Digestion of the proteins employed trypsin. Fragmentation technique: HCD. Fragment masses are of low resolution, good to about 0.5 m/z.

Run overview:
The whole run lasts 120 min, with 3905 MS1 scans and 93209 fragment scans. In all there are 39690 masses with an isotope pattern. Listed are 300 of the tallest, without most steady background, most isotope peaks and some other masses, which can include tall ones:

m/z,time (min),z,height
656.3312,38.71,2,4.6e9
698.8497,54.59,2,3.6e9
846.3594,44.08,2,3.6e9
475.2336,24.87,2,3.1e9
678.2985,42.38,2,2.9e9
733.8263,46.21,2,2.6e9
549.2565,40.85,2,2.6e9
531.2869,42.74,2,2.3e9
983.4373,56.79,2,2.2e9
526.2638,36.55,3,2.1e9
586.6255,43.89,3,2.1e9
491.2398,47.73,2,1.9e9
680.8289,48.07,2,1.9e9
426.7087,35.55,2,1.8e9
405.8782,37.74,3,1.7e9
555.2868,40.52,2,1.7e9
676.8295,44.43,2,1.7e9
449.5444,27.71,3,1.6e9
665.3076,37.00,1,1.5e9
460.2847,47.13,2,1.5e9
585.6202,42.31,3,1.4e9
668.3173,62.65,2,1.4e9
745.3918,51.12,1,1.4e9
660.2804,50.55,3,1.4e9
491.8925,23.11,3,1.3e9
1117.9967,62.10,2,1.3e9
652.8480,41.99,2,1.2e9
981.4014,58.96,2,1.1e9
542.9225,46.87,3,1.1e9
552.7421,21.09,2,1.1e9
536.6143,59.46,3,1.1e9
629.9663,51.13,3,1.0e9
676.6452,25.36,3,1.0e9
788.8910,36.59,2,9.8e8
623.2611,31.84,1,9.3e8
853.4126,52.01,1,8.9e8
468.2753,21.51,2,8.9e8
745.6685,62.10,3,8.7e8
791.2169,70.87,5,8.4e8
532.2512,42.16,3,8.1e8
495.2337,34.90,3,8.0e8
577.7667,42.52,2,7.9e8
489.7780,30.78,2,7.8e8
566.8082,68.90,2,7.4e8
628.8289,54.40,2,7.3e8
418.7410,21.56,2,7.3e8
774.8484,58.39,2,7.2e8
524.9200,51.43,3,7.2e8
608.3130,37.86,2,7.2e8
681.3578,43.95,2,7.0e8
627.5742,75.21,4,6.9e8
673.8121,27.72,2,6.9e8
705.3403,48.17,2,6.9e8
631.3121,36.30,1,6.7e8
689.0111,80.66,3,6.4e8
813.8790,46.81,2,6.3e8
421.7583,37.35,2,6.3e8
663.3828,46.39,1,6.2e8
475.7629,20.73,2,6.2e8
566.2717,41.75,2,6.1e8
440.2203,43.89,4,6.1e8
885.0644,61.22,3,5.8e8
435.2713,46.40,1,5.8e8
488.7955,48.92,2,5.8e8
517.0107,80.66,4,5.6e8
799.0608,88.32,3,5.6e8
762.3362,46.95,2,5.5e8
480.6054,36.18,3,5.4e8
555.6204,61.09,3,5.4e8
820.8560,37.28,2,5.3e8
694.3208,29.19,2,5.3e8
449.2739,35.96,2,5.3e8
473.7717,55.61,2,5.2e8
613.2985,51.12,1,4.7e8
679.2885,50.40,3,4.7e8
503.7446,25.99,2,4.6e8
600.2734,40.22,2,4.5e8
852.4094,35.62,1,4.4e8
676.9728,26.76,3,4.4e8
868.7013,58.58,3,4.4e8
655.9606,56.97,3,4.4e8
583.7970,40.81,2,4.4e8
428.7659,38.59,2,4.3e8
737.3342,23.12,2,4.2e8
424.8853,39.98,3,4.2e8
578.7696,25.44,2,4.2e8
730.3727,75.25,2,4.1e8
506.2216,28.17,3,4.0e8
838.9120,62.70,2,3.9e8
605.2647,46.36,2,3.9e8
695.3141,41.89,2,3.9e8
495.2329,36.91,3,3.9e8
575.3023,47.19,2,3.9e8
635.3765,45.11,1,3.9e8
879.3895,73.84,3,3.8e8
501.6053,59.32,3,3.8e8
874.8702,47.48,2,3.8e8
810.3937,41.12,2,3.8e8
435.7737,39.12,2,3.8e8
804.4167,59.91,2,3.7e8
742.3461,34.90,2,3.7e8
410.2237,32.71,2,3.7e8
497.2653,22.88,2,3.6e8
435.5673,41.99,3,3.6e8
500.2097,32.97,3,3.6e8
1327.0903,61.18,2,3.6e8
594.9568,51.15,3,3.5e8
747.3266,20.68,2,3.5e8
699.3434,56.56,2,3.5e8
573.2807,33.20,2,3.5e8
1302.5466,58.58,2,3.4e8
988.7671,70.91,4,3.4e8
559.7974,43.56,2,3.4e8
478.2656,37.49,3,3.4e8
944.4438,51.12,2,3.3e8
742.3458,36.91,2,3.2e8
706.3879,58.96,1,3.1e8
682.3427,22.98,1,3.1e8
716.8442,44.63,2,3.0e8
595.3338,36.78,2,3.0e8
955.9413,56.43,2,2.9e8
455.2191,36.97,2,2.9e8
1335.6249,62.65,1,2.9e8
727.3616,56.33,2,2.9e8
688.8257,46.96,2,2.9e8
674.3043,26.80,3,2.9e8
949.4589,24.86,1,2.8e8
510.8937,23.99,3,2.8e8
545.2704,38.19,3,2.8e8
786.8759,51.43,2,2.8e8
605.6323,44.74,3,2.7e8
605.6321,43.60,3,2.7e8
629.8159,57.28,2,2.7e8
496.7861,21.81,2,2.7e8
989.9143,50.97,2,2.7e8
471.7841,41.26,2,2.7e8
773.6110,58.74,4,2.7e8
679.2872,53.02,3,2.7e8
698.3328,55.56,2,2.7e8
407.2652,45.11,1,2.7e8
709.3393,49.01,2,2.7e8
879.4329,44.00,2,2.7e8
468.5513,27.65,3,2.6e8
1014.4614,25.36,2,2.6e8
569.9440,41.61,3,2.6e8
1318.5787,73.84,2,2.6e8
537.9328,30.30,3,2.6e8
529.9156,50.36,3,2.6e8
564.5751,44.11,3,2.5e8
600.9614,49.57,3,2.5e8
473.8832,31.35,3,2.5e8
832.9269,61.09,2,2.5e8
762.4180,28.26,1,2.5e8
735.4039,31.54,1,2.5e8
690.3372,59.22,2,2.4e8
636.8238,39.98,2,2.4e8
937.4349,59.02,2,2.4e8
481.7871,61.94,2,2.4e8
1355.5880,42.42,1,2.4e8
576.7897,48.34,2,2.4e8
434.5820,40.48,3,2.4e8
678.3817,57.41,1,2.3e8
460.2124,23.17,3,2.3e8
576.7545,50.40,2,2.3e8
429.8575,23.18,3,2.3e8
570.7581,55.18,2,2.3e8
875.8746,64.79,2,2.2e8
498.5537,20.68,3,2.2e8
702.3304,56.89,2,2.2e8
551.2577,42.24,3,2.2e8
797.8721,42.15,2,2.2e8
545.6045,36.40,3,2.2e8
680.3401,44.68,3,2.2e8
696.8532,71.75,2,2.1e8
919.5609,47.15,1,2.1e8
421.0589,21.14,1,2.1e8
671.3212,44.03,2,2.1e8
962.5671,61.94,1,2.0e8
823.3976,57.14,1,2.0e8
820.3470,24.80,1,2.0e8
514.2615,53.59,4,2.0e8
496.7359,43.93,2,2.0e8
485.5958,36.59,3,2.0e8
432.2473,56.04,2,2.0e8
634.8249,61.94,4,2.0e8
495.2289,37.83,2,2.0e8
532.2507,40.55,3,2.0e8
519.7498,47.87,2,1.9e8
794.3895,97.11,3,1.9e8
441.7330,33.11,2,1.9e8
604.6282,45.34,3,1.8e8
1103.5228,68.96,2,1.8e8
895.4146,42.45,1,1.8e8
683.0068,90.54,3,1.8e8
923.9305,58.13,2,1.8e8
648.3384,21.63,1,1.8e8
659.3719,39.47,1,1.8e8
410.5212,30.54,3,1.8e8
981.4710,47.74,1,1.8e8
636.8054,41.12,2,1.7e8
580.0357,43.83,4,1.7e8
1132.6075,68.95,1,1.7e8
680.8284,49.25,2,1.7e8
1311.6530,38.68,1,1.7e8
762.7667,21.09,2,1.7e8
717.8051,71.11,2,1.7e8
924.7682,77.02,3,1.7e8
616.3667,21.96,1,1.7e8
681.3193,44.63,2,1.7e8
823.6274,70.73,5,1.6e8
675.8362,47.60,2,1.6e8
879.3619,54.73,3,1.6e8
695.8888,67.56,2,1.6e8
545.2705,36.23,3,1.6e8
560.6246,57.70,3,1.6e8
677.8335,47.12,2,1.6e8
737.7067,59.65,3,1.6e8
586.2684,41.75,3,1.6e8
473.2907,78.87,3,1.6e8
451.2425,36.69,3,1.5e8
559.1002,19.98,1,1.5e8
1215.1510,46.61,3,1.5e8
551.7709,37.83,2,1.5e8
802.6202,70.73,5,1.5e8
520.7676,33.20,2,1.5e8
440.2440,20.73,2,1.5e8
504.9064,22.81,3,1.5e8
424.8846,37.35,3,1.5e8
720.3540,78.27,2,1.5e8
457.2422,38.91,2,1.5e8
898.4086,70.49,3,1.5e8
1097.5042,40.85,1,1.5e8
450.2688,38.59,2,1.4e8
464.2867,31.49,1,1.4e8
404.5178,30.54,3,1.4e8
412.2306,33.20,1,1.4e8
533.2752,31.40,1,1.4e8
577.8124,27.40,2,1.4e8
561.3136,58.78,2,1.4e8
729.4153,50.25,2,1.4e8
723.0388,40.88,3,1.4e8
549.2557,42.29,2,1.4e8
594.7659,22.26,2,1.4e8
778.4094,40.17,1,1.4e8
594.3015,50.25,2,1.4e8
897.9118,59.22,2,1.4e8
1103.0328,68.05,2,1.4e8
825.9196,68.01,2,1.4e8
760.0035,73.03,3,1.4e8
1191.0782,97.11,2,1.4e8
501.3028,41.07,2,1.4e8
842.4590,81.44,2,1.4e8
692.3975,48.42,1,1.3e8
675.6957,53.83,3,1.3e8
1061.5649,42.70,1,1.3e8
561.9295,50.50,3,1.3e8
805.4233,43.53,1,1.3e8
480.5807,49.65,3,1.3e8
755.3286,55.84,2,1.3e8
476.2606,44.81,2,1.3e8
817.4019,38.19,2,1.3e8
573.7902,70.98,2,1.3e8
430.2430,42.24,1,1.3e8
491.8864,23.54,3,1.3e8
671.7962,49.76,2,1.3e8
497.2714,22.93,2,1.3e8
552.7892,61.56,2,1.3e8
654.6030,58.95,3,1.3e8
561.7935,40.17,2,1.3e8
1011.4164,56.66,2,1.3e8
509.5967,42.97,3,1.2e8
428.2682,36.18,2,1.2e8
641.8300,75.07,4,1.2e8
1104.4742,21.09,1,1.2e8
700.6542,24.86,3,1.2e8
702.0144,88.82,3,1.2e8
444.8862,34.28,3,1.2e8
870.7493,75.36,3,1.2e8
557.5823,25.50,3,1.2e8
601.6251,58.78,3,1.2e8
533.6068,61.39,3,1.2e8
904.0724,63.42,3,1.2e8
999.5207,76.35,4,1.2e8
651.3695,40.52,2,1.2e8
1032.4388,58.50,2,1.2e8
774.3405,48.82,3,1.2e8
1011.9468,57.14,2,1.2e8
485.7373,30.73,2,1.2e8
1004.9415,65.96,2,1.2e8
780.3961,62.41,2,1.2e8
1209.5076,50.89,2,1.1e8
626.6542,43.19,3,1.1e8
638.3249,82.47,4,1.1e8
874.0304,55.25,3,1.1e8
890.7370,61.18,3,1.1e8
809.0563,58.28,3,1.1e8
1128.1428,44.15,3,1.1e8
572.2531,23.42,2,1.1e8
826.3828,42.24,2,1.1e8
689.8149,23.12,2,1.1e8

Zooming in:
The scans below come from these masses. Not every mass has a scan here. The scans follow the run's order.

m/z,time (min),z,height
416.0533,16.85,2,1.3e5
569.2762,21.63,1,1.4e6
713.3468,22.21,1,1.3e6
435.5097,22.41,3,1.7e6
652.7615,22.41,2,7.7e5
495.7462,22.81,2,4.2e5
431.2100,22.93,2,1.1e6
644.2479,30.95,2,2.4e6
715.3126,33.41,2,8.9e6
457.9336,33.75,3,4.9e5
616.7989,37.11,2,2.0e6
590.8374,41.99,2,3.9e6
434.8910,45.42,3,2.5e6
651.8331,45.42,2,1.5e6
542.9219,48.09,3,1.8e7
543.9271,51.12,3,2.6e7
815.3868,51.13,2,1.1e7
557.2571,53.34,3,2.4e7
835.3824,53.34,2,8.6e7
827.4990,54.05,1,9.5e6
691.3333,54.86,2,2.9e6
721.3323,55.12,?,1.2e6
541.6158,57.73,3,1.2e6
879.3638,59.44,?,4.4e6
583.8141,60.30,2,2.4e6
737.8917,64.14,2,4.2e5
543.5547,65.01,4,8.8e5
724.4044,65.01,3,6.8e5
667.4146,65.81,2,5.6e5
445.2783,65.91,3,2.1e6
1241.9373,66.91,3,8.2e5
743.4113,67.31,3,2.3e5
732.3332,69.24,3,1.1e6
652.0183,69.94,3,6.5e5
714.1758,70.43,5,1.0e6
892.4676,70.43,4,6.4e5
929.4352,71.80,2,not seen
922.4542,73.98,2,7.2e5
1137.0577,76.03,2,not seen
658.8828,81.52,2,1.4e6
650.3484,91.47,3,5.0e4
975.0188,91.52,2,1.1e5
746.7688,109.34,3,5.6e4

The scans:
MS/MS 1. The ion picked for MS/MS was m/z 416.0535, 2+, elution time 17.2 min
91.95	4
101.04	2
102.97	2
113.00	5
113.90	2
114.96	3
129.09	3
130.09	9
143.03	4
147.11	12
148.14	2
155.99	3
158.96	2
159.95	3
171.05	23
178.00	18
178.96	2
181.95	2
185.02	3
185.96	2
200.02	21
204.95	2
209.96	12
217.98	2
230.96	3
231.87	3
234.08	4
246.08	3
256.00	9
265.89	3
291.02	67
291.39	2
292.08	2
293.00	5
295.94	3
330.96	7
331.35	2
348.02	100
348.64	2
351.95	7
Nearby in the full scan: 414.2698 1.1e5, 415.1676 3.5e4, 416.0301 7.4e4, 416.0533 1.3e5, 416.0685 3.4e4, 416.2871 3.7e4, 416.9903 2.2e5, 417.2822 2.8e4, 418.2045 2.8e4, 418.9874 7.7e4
Best match: no peptide assigned

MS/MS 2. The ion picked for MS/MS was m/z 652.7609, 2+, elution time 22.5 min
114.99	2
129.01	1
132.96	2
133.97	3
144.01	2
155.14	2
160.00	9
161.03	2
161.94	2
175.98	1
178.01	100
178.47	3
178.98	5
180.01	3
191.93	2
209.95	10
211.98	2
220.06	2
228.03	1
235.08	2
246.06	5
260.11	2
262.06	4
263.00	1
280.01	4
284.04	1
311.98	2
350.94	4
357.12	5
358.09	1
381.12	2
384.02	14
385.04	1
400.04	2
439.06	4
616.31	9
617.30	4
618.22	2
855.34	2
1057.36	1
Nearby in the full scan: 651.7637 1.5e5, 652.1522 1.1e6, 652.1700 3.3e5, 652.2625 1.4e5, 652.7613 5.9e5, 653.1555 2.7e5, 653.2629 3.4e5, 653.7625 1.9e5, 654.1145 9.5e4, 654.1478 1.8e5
Best match: C(+57.02)SSDWQC(+57.02)PHK (strong)
Ion assignments: 220.06 a2, 381.12 y3

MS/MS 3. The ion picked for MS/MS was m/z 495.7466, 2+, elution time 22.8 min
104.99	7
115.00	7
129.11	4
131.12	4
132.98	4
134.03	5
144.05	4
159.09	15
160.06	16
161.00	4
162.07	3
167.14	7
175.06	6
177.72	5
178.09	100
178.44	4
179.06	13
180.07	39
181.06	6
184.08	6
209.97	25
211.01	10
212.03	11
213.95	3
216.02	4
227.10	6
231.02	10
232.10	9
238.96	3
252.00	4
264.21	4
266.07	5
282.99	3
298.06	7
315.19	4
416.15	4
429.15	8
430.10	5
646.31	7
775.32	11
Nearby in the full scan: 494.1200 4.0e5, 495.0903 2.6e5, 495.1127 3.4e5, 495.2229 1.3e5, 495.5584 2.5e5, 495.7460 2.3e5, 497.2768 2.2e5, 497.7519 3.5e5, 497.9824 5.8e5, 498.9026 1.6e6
Best match: SQETEALGR (weak)
Ion assignments: 175.06 y1, 216.02 b2, 232.10 y2, 416.15 y4, 429.15 b4-17, 775.32 y7

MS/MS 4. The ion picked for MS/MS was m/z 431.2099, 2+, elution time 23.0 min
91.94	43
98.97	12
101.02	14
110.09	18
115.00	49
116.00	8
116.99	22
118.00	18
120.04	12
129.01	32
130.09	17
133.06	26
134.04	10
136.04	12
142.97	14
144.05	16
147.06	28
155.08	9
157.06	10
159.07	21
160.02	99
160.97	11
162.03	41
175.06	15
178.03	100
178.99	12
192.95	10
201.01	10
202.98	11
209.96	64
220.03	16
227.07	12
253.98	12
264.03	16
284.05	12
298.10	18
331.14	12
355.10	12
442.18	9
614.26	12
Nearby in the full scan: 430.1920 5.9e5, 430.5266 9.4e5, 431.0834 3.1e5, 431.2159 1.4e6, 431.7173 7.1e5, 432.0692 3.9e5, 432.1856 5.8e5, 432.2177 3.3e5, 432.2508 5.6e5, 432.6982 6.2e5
Best match: C(+57.02)SGPEALK (strong)
Ion assignments: 129.01 y1-18, 133.06 a1, 147.06 y1, 220.03 a2, 331.14 y3, 614.26 y6

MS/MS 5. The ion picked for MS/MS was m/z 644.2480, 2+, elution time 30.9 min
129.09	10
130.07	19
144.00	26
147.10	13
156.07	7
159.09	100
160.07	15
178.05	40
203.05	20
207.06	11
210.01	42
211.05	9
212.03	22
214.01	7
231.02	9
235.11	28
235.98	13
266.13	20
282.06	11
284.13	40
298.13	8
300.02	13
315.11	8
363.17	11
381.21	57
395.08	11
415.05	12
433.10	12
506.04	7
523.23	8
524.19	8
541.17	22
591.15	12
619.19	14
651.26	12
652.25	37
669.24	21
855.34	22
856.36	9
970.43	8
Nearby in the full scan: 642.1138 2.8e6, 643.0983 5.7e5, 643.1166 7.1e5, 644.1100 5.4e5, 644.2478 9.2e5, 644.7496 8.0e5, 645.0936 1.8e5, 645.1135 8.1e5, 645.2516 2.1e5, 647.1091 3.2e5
Best match: C(+39.99)SSDWQC(+57.02)PHK (moderate)
Ion assignments: 129.09 y1-18, 130.07 y1-17, 147.10 y1, 159.09 imm(W), 203.05 a2, 214.01 b2-17, 231.02 b2, 266.13 y2-18, 284.13 y2, 300.02 b3-18, 363.17 y3-18, 381.21 y3, 415.05 b4-18, 433.10 b4, 523.23 y4-18, 541.17 y4, 591.15 a5, 619.19 b5, 651.26 y5-18, 652.25 y5-17, 669.24 y5, 855.34 y6, 856.36 y6 M+1, 970.43 y7

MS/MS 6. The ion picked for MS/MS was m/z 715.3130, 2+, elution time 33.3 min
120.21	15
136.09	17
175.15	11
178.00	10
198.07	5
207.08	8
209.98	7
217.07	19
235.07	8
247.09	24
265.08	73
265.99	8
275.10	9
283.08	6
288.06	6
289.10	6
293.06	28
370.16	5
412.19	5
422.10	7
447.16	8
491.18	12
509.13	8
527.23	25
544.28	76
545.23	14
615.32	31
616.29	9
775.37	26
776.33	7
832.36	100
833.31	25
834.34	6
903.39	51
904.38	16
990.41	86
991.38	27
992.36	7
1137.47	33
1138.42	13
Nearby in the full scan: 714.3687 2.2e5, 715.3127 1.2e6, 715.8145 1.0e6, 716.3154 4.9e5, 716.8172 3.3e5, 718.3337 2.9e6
Best match: EYFSAGC(+57.02)APGSQR (very strong)
Ion assignments: 120.21 imm(F), 136.09 imm(Y), 175.15 y1, 265.08 a2, 275.10 b2-18, 293.06 b2, 412.19 a3, 422.10 b3-18, 447.16 y4, 509.13 b4-18, 527.23 b4, 544.28 y5, 545.23 y5 M+1, 615.32 y6, 616.29 y6 M+1, 775.37 y7, 776.33 y7 M+1, 832.36 y8, 833.31 y8 M+1, 903.39 y9, 904.38 y9 M+1, 990.41 y10, 991.38 y10 M+1, 1137.47 y11, 1138.42 y11 M+1

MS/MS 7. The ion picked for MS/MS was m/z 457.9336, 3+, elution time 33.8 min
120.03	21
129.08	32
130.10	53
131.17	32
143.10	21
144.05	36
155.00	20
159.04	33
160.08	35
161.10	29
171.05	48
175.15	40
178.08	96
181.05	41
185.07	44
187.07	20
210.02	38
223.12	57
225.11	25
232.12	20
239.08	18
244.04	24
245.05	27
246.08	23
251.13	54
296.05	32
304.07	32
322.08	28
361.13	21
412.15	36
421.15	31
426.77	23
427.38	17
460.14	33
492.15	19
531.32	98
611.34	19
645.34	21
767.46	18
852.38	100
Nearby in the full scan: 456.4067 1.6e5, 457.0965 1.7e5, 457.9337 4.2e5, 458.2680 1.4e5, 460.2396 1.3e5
Best match: HLAVVPSHAVVSR (very strong)
Ion assignments: 175.15 y1, 181.05 y3^2, 223.12 a2, 244.04 y2-18, 245.05 y2-17, 251.13 b2, 322.08 b3, 361.13 y3, 412.15 y12^3 or b8-18^2, 421.15 b4 or b8^2, 426.77 y8^2, 460.14 y4, 531.32 y5, 852.38 y8

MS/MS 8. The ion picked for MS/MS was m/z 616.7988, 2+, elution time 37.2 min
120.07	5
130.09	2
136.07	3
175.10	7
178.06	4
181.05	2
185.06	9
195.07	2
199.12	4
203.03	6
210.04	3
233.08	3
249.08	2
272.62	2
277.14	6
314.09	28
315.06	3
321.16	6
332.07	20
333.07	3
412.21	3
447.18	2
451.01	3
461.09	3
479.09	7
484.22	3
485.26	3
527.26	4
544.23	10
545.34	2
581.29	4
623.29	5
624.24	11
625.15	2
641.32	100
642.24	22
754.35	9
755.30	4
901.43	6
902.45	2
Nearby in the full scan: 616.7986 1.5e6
Best match: DSEFIPPSANR (very strong)
Ion assignments: 120.07 imm(F), 185.06 b2-18, 203.03 b2, 272.62 y5^2, 314.09 b3-18, 321.16 y6^2, 332.07 b3, 447.18 y4, 461.09 b4-18, 479.09 b4, 527.26 y5-17, 544.23 y5, 545.34 y5 M+1, 623.29 y6-18, 624.24 y6-17, 625.15 y6-17 M+1, 641.32 y6, 642.24 y6 M+1, 754.35 y7, 755.30 y7 M+1, 901.43 y8, 902.45 y8 M+1

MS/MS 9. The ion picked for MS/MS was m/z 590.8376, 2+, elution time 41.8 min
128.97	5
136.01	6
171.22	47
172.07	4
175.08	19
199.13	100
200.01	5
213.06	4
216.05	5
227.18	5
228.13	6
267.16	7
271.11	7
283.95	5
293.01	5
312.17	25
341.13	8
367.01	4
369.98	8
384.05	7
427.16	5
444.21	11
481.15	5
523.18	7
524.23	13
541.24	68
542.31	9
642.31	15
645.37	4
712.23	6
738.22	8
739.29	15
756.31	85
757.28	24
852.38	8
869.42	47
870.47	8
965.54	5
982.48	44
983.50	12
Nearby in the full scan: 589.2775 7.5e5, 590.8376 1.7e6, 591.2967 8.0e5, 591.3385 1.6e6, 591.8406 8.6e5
Best match: VVLINTPPGDR (very strong)
Ion assignments: 171.22 a2, 175.08 y1, 199.13 b2, 271.11 y5^2, 312.17 b3, 427.16 y4-17, 444.21 y4, 523.18 y5-18, 524.23 y5-17, 541.24 y5, 542.31 y5 M+1, 642.31 y6, 739.29 y7-17, 756.31 y7, 757.28 y7 M+1, 852.38 y8-17, 869.42 y8, 870.47 y8 M+1, 965.54 y9-17, 982.48 y9, 983.50 y9 M+1

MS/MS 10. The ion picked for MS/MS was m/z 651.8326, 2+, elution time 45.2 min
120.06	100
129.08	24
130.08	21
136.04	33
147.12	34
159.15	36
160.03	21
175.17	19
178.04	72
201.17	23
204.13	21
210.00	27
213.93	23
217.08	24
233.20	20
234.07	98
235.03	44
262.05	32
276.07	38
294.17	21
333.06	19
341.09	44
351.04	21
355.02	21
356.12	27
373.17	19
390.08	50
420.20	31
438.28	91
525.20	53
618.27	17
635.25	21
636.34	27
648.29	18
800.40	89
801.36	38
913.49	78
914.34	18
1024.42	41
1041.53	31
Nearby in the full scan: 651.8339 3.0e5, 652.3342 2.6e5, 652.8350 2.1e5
Best match: NFQLFQSPHGK (very strong)
Ion assignments: 120.06 imm(F), 129.08 y1-18, 147.12 y1, 204.13 y2, 234.07 a2, 262.05 b2, 341.09 y3, 373.17 b3-17, 390.08 b3, 420.20 y4-18, 438.28 y4, 525.20 y5, 635.25 y6-18, 636.34 y6-17, 800.40 y7, 801.36 y7 M+1, 913.49 y8, 914.34 y8 M+1, 1041.53 y9

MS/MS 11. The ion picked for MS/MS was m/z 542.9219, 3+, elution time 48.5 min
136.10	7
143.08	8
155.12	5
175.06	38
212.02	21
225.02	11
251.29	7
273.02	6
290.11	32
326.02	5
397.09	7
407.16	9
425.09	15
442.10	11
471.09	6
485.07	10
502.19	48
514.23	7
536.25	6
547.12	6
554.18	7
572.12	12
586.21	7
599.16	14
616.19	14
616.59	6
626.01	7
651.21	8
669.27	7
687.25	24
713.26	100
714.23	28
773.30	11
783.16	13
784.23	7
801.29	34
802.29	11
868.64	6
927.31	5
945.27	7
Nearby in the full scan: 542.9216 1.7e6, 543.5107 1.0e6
Best match: HSTVFDNLPNPDDR (very strong)
Ion assignments: 175.06 y1, 225.02 b2, 273.02 y2-17, 290.11 y2, 326.02 b3, 407.16 b4-18, 425.09 b4, 485.07 y4-17, 502.19 y4, 572.12 b5, 599.16 y5-17, 616.19 y5, 651.21 y11^2, 687.25 b6, 713.26 y6, 714.23 y6 M+1, 773.30 a7, 801.29 b7, 802.29 b7 M+1

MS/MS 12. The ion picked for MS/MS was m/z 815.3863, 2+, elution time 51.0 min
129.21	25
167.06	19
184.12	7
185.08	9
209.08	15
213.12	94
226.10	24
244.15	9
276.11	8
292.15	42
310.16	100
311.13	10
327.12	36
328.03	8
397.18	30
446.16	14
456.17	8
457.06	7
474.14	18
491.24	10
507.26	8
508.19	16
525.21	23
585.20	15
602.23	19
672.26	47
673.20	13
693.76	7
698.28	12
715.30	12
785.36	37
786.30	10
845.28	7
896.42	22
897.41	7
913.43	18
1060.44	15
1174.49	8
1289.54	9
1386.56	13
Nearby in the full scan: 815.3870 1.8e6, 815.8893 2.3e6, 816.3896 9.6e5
Best match: DKPDNFQLFQSPHG (very strong)
Ion assignments: 213.12 y2, 226.10 b2-18, 244.15 b2, 292.15 y3-18, 310.16 y3, 397.18 y4, 456.17 b4, 507.26 y5-18, 508.19 y5-17, 525.21 y5, 672.26 y6, 673.20 y6 M+1, 693.76 y12^2, 785.36 y7, 786.30 y7 M+1, 845.28 b7, 896.42 y8-17, 897.41 y8-17 M+1, 913.43 y8, 1060.44 y9, 1174.49 y10, 1289.54 y11, 1386.56 y12

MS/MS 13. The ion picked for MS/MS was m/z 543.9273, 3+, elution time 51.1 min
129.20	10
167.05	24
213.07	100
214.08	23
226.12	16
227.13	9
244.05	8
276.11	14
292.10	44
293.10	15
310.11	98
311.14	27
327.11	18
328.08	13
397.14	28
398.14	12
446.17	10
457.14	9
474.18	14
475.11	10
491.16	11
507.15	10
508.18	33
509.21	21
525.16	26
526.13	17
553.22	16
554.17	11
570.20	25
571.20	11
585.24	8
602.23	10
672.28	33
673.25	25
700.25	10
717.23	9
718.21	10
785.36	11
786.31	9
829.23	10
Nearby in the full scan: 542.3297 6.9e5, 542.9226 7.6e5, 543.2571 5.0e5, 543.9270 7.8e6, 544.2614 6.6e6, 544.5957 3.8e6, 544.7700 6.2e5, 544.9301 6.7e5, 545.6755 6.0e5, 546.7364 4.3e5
The same neutral mass as scan 12, at another charge and at about the same time. Recurring here: that scan's b2, y2, y3, y4, y5, y6 and y7.
Best match: DKPDNFQLFQSPHG (very strong)
Ion assignments: 213.07 y2, 226.12 b2-18, 244.05 b2, 292.10 y3-18, 310.11 y3, 397.14 y4, 457.14 y8^2, 508.18 y5-17, 525.16 y5, 553.22 b9^2 or b5-17, 570.20 b5, 571.20 b5 M+1, 672.28 y6, 700.25 b6-17 or b12-18^2, 717.23 b6, 785.36 y7

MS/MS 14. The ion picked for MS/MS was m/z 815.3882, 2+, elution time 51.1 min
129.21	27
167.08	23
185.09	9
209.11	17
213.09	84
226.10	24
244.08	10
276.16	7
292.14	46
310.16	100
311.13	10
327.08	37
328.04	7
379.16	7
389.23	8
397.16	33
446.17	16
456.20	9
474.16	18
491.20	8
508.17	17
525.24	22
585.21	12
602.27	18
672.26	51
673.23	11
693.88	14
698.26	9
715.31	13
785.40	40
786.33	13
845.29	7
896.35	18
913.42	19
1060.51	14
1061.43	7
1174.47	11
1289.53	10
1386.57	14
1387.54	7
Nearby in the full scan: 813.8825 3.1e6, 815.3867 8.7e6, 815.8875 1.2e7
The same neutral mass as scan 13, in a different charge state and at about the same time. Shared peaks include scan 13's b2, y2, y3, y4, y5, y6 and y7.
Best match: DKPDNFQLFQSPHG (very strong)
Ion assignments: 213.09 y2, 226.10 b2-18, 244.08 b2, 292.14 y3-18, 310.16 y3, 379.16 y4-18, 397.16 y4, 456.20 b4, 508.17 y5-17, 525.24 y5, 672.26 y6, 673.23 y6 M+1, 693.88 y12^2, 785.40 y7, 786.33 y7 M+1, 845.29 b7, 896.35 y8-17, 913.42 y8, 1060.51 y9, 1061.43 y9 M+1, 1174.47 y10, 1289.53 y11, 1386.57 y12, 1387.54 y12 M+1

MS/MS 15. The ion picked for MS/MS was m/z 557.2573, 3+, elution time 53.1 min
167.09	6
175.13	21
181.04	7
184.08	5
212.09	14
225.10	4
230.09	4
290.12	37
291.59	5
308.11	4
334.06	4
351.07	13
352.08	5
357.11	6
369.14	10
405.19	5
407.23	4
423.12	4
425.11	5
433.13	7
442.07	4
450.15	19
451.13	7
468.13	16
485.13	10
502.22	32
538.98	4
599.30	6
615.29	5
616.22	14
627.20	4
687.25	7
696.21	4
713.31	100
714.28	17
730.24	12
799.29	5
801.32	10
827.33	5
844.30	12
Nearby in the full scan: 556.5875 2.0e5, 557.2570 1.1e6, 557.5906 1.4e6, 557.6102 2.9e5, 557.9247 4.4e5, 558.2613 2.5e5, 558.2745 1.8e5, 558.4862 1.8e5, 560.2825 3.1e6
Against scan 11, this peptide measures about 43.01 Da heavier. Shared peaks include that scan's y1, y2, y4, y5 and y6. Moved by the same mass: scan 11's b3 to 369.14, b4 to 468.13, b5 to 615.29, b6 to 730.24, b7 to 844.30.
Best match: (+43.01)-HSTVFDNLPNPDDR (strong)
Ion assignments: 175.13 y1, 181.04 b1, 290.12 y2, 308.11 b5^2, 351.07 b3-18, 357.11 y6^2, 369.14 b3, 405.19 y3, 450.15 b4-18, 451.13 b4-18 M+1, 468.13 b4, 485.13 y4-17, 502.22 y4, 599.30 y5-17, 615.29 b5, 616.22 y5, 713.31 y6, 714.28 y6 M+1, 730.24 b6, 827.33 b7-17, 844.30 b7

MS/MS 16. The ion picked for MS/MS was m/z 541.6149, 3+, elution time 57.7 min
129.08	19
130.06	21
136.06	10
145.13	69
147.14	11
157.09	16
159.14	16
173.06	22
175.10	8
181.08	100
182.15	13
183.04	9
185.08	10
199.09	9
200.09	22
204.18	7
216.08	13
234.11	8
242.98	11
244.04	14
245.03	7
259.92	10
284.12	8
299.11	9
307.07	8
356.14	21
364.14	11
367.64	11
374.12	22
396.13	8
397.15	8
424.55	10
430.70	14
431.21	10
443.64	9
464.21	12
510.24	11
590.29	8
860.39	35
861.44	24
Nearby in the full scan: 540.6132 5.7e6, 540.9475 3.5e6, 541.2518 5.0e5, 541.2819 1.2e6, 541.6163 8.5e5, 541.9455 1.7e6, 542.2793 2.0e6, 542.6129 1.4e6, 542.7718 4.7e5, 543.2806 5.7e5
Best match: no reliable match

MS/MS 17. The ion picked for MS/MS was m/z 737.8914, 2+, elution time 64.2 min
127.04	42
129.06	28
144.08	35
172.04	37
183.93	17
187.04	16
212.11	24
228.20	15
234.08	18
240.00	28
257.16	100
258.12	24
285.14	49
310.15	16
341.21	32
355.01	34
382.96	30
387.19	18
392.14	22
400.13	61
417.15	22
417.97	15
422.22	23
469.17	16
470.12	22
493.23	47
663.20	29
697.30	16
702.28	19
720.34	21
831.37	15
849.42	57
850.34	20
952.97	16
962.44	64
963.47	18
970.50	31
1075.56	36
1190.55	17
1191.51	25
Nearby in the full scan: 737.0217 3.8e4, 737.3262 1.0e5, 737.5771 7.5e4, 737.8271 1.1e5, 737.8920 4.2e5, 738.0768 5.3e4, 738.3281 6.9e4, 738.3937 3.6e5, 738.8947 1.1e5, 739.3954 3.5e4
Best match: (+57.02)-NLDLLEGAVTSASK (strong)
Ion assignments: 129.06 y1-18, 144.08 a1, 172.04 b1, 234.08 y2, 257.16 a2, 285.14 b2, 392.14 y4, 400.13 b3, 493.23 y5, 663.20 y7, 702.28 y8-18, 720.34 y8, 831.37 y9-18, 849.42 y9, 850.34 y9 M+1, 962.44 y10, 963.47 y10 M+1, 1075.56 y11, 1190.55 y12

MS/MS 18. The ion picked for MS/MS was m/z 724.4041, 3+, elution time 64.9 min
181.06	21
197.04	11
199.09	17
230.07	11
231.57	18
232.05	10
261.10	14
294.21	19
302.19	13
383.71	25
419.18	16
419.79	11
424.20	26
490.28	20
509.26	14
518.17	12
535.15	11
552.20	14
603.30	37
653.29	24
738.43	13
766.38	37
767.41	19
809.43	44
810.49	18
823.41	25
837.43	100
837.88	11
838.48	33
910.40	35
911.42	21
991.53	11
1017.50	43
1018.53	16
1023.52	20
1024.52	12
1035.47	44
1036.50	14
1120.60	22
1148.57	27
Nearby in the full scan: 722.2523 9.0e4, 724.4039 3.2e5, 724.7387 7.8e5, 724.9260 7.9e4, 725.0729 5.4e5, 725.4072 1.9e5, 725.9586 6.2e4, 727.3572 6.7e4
Best match: RHPVLYAPTILSVATQYNK (very strong)
Ion assignments: 261.10 y2, 294.21 b2, 302.19 b5^2, 383.71 b6^2 or b10^3, 419.18 b7^2, 424.20 y3, 490.28 b4, 509.26 b9-18^2, 518.17 b9^2, 552.20 y4, 603.30 b5, 653.29 y5, 738.43 a6, 766.38 b6, 767.41 b6 M+1, 809.43 a7, 823.41 y7, 837.43 b7, 910.40 y8, 911.42 y8 M+1, 1017.50 b9-18, 1018.53 b9-18 M+1, 1023.52 y9, 1024.52 y9 M+1, 1035.47 b9, 1036.50 b9 M+1, 1148.57 b10

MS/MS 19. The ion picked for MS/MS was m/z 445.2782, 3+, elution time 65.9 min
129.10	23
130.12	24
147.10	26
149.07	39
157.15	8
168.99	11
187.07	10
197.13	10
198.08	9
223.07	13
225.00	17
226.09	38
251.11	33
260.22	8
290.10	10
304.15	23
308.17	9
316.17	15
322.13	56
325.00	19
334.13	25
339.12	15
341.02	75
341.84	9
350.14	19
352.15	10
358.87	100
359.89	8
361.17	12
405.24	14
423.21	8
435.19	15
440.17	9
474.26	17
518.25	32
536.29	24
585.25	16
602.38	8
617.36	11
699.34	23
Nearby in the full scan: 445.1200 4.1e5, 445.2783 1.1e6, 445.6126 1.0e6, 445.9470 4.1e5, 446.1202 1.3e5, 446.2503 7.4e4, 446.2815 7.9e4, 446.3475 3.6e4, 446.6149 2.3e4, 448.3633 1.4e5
Best match: AIHLTVPQLTLK (very strong)
Ion assignments: 147.10 y1, 157.15 a2, 260.22 y2, 304.15 b3-18, 322.13 b3, 350.14 y6^2, 361.17 y3, 435.19 b4, 474.26 y4, 518.25 b5-18, 536.29 b5, 585.25 y5-17 or b11-18^2, 602.38 y5, 617.36 b6-18, 699.34 y6

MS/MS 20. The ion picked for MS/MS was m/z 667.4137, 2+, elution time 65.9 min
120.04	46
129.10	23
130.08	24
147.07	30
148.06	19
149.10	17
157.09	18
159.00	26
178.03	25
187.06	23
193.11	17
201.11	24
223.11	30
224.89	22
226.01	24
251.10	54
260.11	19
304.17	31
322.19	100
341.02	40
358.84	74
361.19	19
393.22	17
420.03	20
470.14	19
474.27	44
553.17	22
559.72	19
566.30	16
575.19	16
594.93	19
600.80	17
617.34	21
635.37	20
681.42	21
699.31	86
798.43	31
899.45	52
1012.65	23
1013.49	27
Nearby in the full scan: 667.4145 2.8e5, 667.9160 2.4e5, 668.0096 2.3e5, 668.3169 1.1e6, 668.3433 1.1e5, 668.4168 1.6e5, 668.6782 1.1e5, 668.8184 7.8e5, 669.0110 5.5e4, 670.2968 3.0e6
Same neutral mass as scan 19, at another charge and at about the same time. The peaks in common include that scan's b3, y1, y2, y3, y4 and y6.
Best match: AIHLTVPQLTLK (very strong)
Ion assignments: 129.10 y1-18, 130.08 y1-17, 147.07 y1, 157.09 a2, 260.11 y2, 304.17 b3-18, 322.19 b3, 361.19 y3, 474.27 y4, 617.34 b6-18, 635.37 b6, 681.42 y6-18, 699.31 y6, 798.43 y7, 899.45 y8, 1012.65 y9

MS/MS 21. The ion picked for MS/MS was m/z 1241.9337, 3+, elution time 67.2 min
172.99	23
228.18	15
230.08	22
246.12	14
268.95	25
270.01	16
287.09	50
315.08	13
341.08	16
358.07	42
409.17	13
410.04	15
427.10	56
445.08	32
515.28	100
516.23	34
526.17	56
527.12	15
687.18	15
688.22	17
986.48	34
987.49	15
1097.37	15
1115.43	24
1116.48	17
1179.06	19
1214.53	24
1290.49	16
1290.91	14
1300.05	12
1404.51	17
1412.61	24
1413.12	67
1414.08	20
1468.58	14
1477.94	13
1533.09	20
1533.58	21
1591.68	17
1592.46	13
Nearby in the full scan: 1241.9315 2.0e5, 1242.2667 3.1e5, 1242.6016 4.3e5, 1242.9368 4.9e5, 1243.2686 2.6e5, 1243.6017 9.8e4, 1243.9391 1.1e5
Best match: (+43.01)-EGGASVVQEPELEGSRQELDVEKVEGELGDGPDVK (weak)
Ion assignments: 172.99 b1, 228.18 y2-18, 230.08 b2, 246.12 y2, 268.95 b3-18, 287.09 b3, 341.08 b4-17, 358.07 b4, 427.10 b5-18, 445.08 b5, 515.28 y5, 516.23 y5 M+1, 526.17 b6-18, 527.12 b6-18 M+1, 687.18 y7, 986.48 y10, 987.49 y10 M+1, 1097.37 y11-18 or y20-18^2, 1115.43 y11, 1116.48 y11 M+1, 1179.06 y22^2, 1214.53 y12, 1290.49 y24-18^2, 1300.05 y24^2, 1413.12 y26^2

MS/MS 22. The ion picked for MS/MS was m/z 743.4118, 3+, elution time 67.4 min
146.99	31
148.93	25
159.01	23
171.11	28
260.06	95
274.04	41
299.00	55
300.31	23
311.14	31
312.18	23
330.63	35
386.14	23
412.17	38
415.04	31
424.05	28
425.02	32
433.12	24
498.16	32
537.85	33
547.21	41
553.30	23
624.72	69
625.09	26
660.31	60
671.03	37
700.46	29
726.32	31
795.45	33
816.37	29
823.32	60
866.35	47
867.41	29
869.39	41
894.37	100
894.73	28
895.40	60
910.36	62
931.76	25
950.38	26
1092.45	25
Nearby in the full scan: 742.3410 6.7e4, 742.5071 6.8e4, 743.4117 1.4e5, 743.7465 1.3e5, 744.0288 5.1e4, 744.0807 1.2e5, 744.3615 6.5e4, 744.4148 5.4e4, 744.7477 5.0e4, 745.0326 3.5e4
Best match: (+57.02)-RHPVLYAPTILSVATQYNK (very weak); else RH(+57.02)PVLYAPTILSVATQYNK (very weak)
Too few site-determining ions to place the modification firmly.
Ion assignments (best match): 146.99 y1, 274.04 b4^2, 330.63 b5^2, 412.17 b6^2 or y7^2, 424.05 y3, 537.85 b9-18^2, 547.21 b4, 660.31 b5, 823.32 y7 or b6, 894.37 b7, 910.36 y8, 1092.45 b9

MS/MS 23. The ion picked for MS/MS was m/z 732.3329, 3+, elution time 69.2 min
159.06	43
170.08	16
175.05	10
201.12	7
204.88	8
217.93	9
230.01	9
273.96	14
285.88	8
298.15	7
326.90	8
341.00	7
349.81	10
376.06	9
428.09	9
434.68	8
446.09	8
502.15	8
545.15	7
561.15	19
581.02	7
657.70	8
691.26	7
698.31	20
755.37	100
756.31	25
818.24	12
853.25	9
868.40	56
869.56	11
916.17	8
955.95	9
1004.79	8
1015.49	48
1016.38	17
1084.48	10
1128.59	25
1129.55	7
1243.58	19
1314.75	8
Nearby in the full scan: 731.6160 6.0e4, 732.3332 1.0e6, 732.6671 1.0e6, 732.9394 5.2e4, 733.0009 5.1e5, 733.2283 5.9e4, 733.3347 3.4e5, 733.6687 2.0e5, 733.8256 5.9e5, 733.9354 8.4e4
Best match: WSGC(+57.02)GEGM(+15.99)ADIFIGHLC(+57.02)IR (very strong)
Ion assignments: 159.06 imm(W), 175.05 y1, 273.96 b2, 349.81 y5^2, 434.68 y7^2, 561.15 y4, 657.70 y11^2, 698.31 y5, 755.37 y6, 756.31 y6 M+1, 818.24 b15^2, 853.25 a8 or y15^2, 868.40 y7, 869.56 y7 M+1, 1004.79 y18^2, 1015.49 y8, 1016.38 y8 M+1, 1128.59 y9, 1129.55 y9 M+1, 1243.58 y10, 1314.75 y11

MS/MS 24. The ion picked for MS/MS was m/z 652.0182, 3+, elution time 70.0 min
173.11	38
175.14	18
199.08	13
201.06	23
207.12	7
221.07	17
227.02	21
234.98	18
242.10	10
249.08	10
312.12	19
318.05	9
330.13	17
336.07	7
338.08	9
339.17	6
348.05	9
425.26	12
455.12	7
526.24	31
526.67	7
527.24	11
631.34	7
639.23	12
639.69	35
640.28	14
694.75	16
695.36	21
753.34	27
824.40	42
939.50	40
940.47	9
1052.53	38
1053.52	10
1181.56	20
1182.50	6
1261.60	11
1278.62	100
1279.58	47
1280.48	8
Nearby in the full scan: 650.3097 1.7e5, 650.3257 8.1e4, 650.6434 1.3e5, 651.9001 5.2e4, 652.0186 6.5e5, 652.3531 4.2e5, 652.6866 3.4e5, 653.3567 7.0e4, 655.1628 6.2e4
Best match: VTFSLQPELDANLTIHR (very strong)
Ion assignments: 173.11 a2, 175.14 y1, 201.06 b2, 312.12 y2, 330.13 b3-18, 348.05 b3, 425.26 y3, 526.24 y4, 526.67 y9^2, 639.23 y5, 639.69 y11^2, 695.36 y12-17^2 or y12-18^2, 753.34 y6, 824.40 y7, 939.50 y8, 940.47 y8 M+1, 1052.53 y9, 1053.52 y9 M+1, 1181.56 y10, 1182.50 y10 M+1, 1261.60 y11-17, 1278.62 y11, 1279.58 y11 M+1

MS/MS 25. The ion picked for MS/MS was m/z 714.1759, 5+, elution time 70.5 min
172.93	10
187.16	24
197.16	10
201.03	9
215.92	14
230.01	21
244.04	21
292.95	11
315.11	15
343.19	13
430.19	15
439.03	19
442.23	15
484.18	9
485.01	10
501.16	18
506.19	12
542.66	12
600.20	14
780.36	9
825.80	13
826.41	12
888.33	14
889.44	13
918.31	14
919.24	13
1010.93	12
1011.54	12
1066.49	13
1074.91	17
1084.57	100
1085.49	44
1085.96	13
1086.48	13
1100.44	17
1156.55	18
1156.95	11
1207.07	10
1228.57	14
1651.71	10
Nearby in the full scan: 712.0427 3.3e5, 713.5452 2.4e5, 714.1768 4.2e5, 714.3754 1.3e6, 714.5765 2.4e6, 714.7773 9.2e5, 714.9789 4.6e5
Best match: NEADAVTLDGGLVYEAGLKPNNLKPVVAEFHGTK (strong)
Ion assignments: 244.04 b2, 315.11 b3, 430.19 b4, 442.23 y4, 484.18 b5-17, 501.16 b5, 600.20 b6, 826.41 y15^2, 888.33 y8, 1010.93 y19^2, 1074.91 y20^2, 1084.57 y10, 1085.49 y10 M+1, 1156.55 b12, 1156.95 y21^2

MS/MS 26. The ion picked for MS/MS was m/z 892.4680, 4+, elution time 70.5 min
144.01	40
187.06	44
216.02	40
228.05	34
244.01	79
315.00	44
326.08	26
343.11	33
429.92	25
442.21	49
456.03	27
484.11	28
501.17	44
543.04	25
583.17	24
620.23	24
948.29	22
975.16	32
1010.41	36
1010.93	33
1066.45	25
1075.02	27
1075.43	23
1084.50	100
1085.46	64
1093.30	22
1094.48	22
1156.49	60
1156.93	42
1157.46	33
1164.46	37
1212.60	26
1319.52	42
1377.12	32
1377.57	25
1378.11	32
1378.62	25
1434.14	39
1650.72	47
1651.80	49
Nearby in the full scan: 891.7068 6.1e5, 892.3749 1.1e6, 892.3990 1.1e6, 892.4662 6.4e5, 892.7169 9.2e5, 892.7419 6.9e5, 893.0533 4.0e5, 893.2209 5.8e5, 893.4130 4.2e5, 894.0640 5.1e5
Same neutral mass as scan 25, at another charge and at about the same time. Recurring here: scan 25's b3, b4, b5, b12, y4, y10, y20^2 and y21^2.
Best match: NEADAVTLDGGLVYEAGLKPNNLKPVVAEFHGTK (strong)
Ion assignments: 216.02 a2, 244.01 b2, 315.00 b3, 429.92 b4, 442.21 y4, 484.11 b5-17, 501.17 b5, 543.04 y10^2, 583.17 b6-17, 975.16 y18^2, 1010.41 y19^2, 1075.02 y20^2, 1084.50 y10, 1085.46 y10 M+1, 1156.49 b12, 1156.93 y21^2, 1212.60 y11, 1319.52 y25^2, 1377.12 y26^2, 1434.14 y27^2, 1650.72 y15, 1651.80 y15 M+1

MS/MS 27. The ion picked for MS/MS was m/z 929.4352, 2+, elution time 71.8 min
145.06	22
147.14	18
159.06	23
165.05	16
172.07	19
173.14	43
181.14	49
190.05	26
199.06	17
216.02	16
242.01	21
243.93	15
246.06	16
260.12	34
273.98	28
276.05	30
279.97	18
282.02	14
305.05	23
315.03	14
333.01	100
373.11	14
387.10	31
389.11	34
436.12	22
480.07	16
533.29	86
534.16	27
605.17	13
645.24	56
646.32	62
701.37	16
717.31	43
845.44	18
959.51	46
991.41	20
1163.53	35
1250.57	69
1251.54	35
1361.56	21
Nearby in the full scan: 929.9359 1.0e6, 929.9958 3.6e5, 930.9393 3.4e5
Best match: DGC(+57.02)FQSGFNQAIC(+57.02)LIK (very strong)
Ion assignments: 145.06 a2, 147.14 y1, 173.14 b2, 260.12 y2, 305.05 a3, 315.03 b3-18, 333.01 b3, 373.11 y3, 480.07 b4, 533.29 y4, 534.16 y4 M+1, 646.32 y5, 717.31 y6, 845.44 y7, 959.51 y8, 1163.53 y10, 1250.57 y11, 1251.54 y11 M+1, 1361.56 y12-17

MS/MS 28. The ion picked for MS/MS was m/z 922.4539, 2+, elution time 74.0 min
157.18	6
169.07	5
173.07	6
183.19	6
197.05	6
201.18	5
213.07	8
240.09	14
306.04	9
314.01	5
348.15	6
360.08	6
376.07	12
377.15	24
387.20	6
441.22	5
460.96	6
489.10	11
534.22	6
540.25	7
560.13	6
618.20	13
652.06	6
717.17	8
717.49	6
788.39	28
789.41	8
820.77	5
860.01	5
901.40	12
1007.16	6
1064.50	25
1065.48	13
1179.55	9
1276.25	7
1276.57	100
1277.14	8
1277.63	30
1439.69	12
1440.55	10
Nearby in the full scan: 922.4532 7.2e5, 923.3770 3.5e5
Best match: VTGFYPDYIAVEWQR (very strong)
Ion assignments: 157.18 y1-18, 173.07 a2, 183.19 b2-18, 201.18 b2, 240.09 b3-18, 377.15 a4, 387.20 b4-18, 489.10 y3, 540.25 a5, 618.20 y4, 717.17 y5, 788.39 y6, 789.41 y6 M+1, 901.40 y7, 1064.50 y8, 1065.48 y8 M+1, 1179.55 y9, 1276.57 y10, 1439.69 y11, 1440.55 y11 M+1

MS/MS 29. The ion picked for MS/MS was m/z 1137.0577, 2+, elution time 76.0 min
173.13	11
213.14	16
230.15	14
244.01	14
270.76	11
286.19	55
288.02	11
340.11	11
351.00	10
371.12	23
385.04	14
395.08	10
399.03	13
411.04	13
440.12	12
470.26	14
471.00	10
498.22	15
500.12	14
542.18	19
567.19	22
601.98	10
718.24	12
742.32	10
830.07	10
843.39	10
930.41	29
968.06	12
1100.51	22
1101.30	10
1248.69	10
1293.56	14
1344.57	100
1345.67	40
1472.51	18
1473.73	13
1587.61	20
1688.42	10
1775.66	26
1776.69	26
Best match: IGDLVSTDQPFGLSTAEYGFR (very strong)
Ion assignments: 286.19 b3, 371.12 a4, 399.03 b4, 470.26 a5, 498.22 b5, 542.18 y4, 567.19 b6-18, 742.32 y6, 843.39 y7, 930.41 y8, 1100.51 y10, 1344.57 y12, 1345.67 y12 M+1, 1472.51 y13, 1587.61 y14, 1775.66 y16, 1776.69 y16 M+1

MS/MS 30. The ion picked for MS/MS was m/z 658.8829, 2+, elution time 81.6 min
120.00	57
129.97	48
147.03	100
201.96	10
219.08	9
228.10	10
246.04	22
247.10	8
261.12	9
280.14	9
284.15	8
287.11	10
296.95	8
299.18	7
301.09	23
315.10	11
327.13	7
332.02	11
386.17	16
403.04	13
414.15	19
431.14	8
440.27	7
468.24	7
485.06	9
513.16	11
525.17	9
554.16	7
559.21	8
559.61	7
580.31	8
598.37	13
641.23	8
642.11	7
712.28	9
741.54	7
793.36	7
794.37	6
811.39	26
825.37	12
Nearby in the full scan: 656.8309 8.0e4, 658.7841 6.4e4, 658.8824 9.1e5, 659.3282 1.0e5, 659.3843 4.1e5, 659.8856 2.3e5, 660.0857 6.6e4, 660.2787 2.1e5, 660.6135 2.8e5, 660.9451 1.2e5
Best match: VSNIVQVALFVQ (very strong)
Ion assignments: 120.00 imm(F), 129.97 y1-17, 147.03 y1, 228.10 y2-18, 246.04 y2, 284.15 b3-17, 301.09 b3, 386.17 a4, 414.15 b4, 513.16 b5, 559.21 y5-18, 641.23 b6, 793.36 b8-18, 811.39 b8

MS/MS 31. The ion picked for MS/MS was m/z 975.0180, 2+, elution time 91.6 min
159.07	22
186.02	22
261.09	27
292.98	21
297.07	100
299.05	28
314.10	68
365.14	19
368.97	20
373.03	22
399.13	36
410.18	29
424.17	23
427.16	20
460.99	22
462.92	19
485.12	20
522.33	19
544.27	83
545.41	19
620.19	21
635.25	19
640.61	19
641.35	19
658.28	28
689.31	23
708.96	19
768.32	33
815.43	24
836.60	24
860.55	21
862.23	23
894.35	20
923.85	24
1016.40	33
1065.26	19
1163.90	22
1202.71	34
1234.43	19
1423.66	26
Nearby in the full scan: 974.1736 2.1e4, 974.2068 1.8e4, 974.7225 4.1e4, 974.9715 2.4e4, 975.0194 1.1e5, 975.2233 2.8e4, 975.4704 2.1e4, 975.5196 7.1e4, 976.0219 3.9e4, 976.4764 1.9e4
Best match: QGQIVFIFSSALNPWNK (very strong)
Ion assignments: 159.07 imm(W), 186.02 b2, 261.09 y2, 297.07 b3-17, 314.10 b3, 399.13 a4, 410.18 b4-17, 427.16 b4, 544.27 y4, 545.41 y4 M+1, 641.35 y5-17, 658.28 y5, 768.32 b7-18, 1016.40 y9, 1423.66 y12

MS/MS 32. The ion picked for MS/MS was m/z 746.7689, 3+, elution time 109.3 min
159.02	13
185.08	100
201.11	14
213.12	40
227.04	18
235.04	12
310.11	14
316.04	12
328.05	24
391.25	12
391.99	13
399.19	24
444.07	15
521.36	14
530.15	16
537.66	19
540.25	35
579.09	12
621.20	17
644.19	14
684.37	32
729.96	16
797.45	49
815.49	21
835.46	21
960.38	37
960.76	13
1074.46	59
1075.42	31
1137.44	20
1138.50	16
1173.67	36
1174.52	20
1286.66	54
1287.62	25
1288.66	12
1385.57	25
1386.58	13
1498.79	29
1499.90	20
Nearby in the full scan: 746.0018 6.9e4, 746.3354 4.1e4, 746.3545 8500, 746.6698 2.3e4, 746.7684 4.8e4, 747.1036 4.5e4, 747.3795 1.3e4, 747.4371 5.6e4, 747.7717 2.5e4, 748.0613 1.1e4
Best match: VLTPETVLVLVNYIYFKAR (very strong)
Ion assignments: 185.08 a2, 213.12 b2, 391.99 y9^3, 399.19 y6^2, 521.36 y4, 537.66 y8^2, 540.25 b5, 644.19 y10^2, 684.37 y5, 797.45 y6, 835.46 b8-18, 960.38 y7, 1074.46 y8, 1075.42 y8 M+1, 1173.67 y9, 1174.52 y9 M+1, 1286.66 y10, 1287.62 y10 M+1, 1498.79 y12, 1499.90 y12 M+1

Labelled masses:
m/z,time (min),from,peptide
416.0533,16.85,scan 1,unlabelled
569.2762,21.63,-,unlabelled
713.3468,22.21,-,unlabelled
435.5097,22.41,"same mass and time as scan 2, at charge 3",C(+57.02)SSDWQC(+57.02)PHK
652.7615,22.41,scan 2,C(+57.02)SSDWQC(+57.02)PHK
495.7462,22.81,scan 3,SQETEALGR (uncertain)
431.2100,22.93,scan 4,C(+57.02)SGPEALK
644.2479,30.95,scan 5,C(+39.99)SSDWQC(+57.02)PHK (uncertain)
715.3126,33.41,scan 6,EYFSAGC(+57.02)APGSQR
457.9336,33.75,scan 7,HLAVVPSHAVVSR
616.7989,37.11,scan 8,DSEFIPPSANR
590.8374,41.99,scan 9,VVLINTPPGDR
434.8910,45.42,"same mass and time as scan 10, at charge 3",NFQLFQSPHGK
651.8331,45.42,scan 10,NFQLFQSPHGK
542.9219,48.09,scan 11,HSTVFDNLPNPDDR
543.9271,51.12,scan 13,DKPDNFQLFQSPHG
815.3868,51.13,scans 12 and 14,DKPDNFQLFQSPHG
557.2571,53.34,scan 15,(+43.01)-HSTVFDNLPNPDDR
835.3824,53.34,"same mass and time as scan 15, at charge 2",(+43.01)-HSTVFDNLPNPDDR
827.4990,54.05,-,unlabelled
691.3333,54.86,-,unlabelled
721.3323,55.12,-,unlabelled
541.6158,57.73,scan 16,unlabelled
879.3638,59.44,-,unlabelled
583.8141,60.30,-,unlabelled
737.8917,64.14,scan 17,(+57.02)-NLDLLEGAVTSASK
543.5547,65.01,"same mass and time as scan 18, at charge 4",RHPVLYAPTILSVATQYNK
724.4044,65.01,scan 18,RHPVLYAPTILSVATQYNK
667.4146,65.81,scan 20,AIHLTVPQLTLK
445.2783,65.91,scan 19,AIHLTVPQLTLK
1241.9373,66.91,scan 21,(+43.01)-EGGASVVQEPELEGSRQELDVEKVEGELGDGPDVK (only a guess)
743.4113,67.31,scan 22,(+57.02)-RHPVLYAPTILSVATQYNK (only a guess)
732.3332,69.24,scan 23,WSGC(+57.02)GEGM(+15.99)ADIFIGHLC(+57.02)IR
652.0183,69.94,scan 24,VTFSLQPELDANLTIHR
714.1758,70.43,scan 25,NEADAVTLDGGLVYEAGLKPNNLKPVVAEFHGTK
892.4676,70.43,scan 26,NEADAVTLDGGLVYEAGLKPNNLKPVVAEFHGTK
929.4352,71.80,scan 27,DGC(+57.02)FQSGFNQAIC(+57.02)LIK
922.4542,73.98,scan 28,VTGFYPDYIAVEWQR
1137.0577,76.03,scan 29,IGDLVSTDQPFGLSTAEYGFR
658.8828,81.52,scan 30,VSNIVQVALFVQ
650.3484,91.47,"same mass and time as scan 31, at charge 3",QGQIVFIFSSALNPWNK
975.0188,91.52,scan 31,QGQIVFIFSSALNPWNK
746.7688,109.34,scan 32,VLTPETVLVLVNYIYFKAR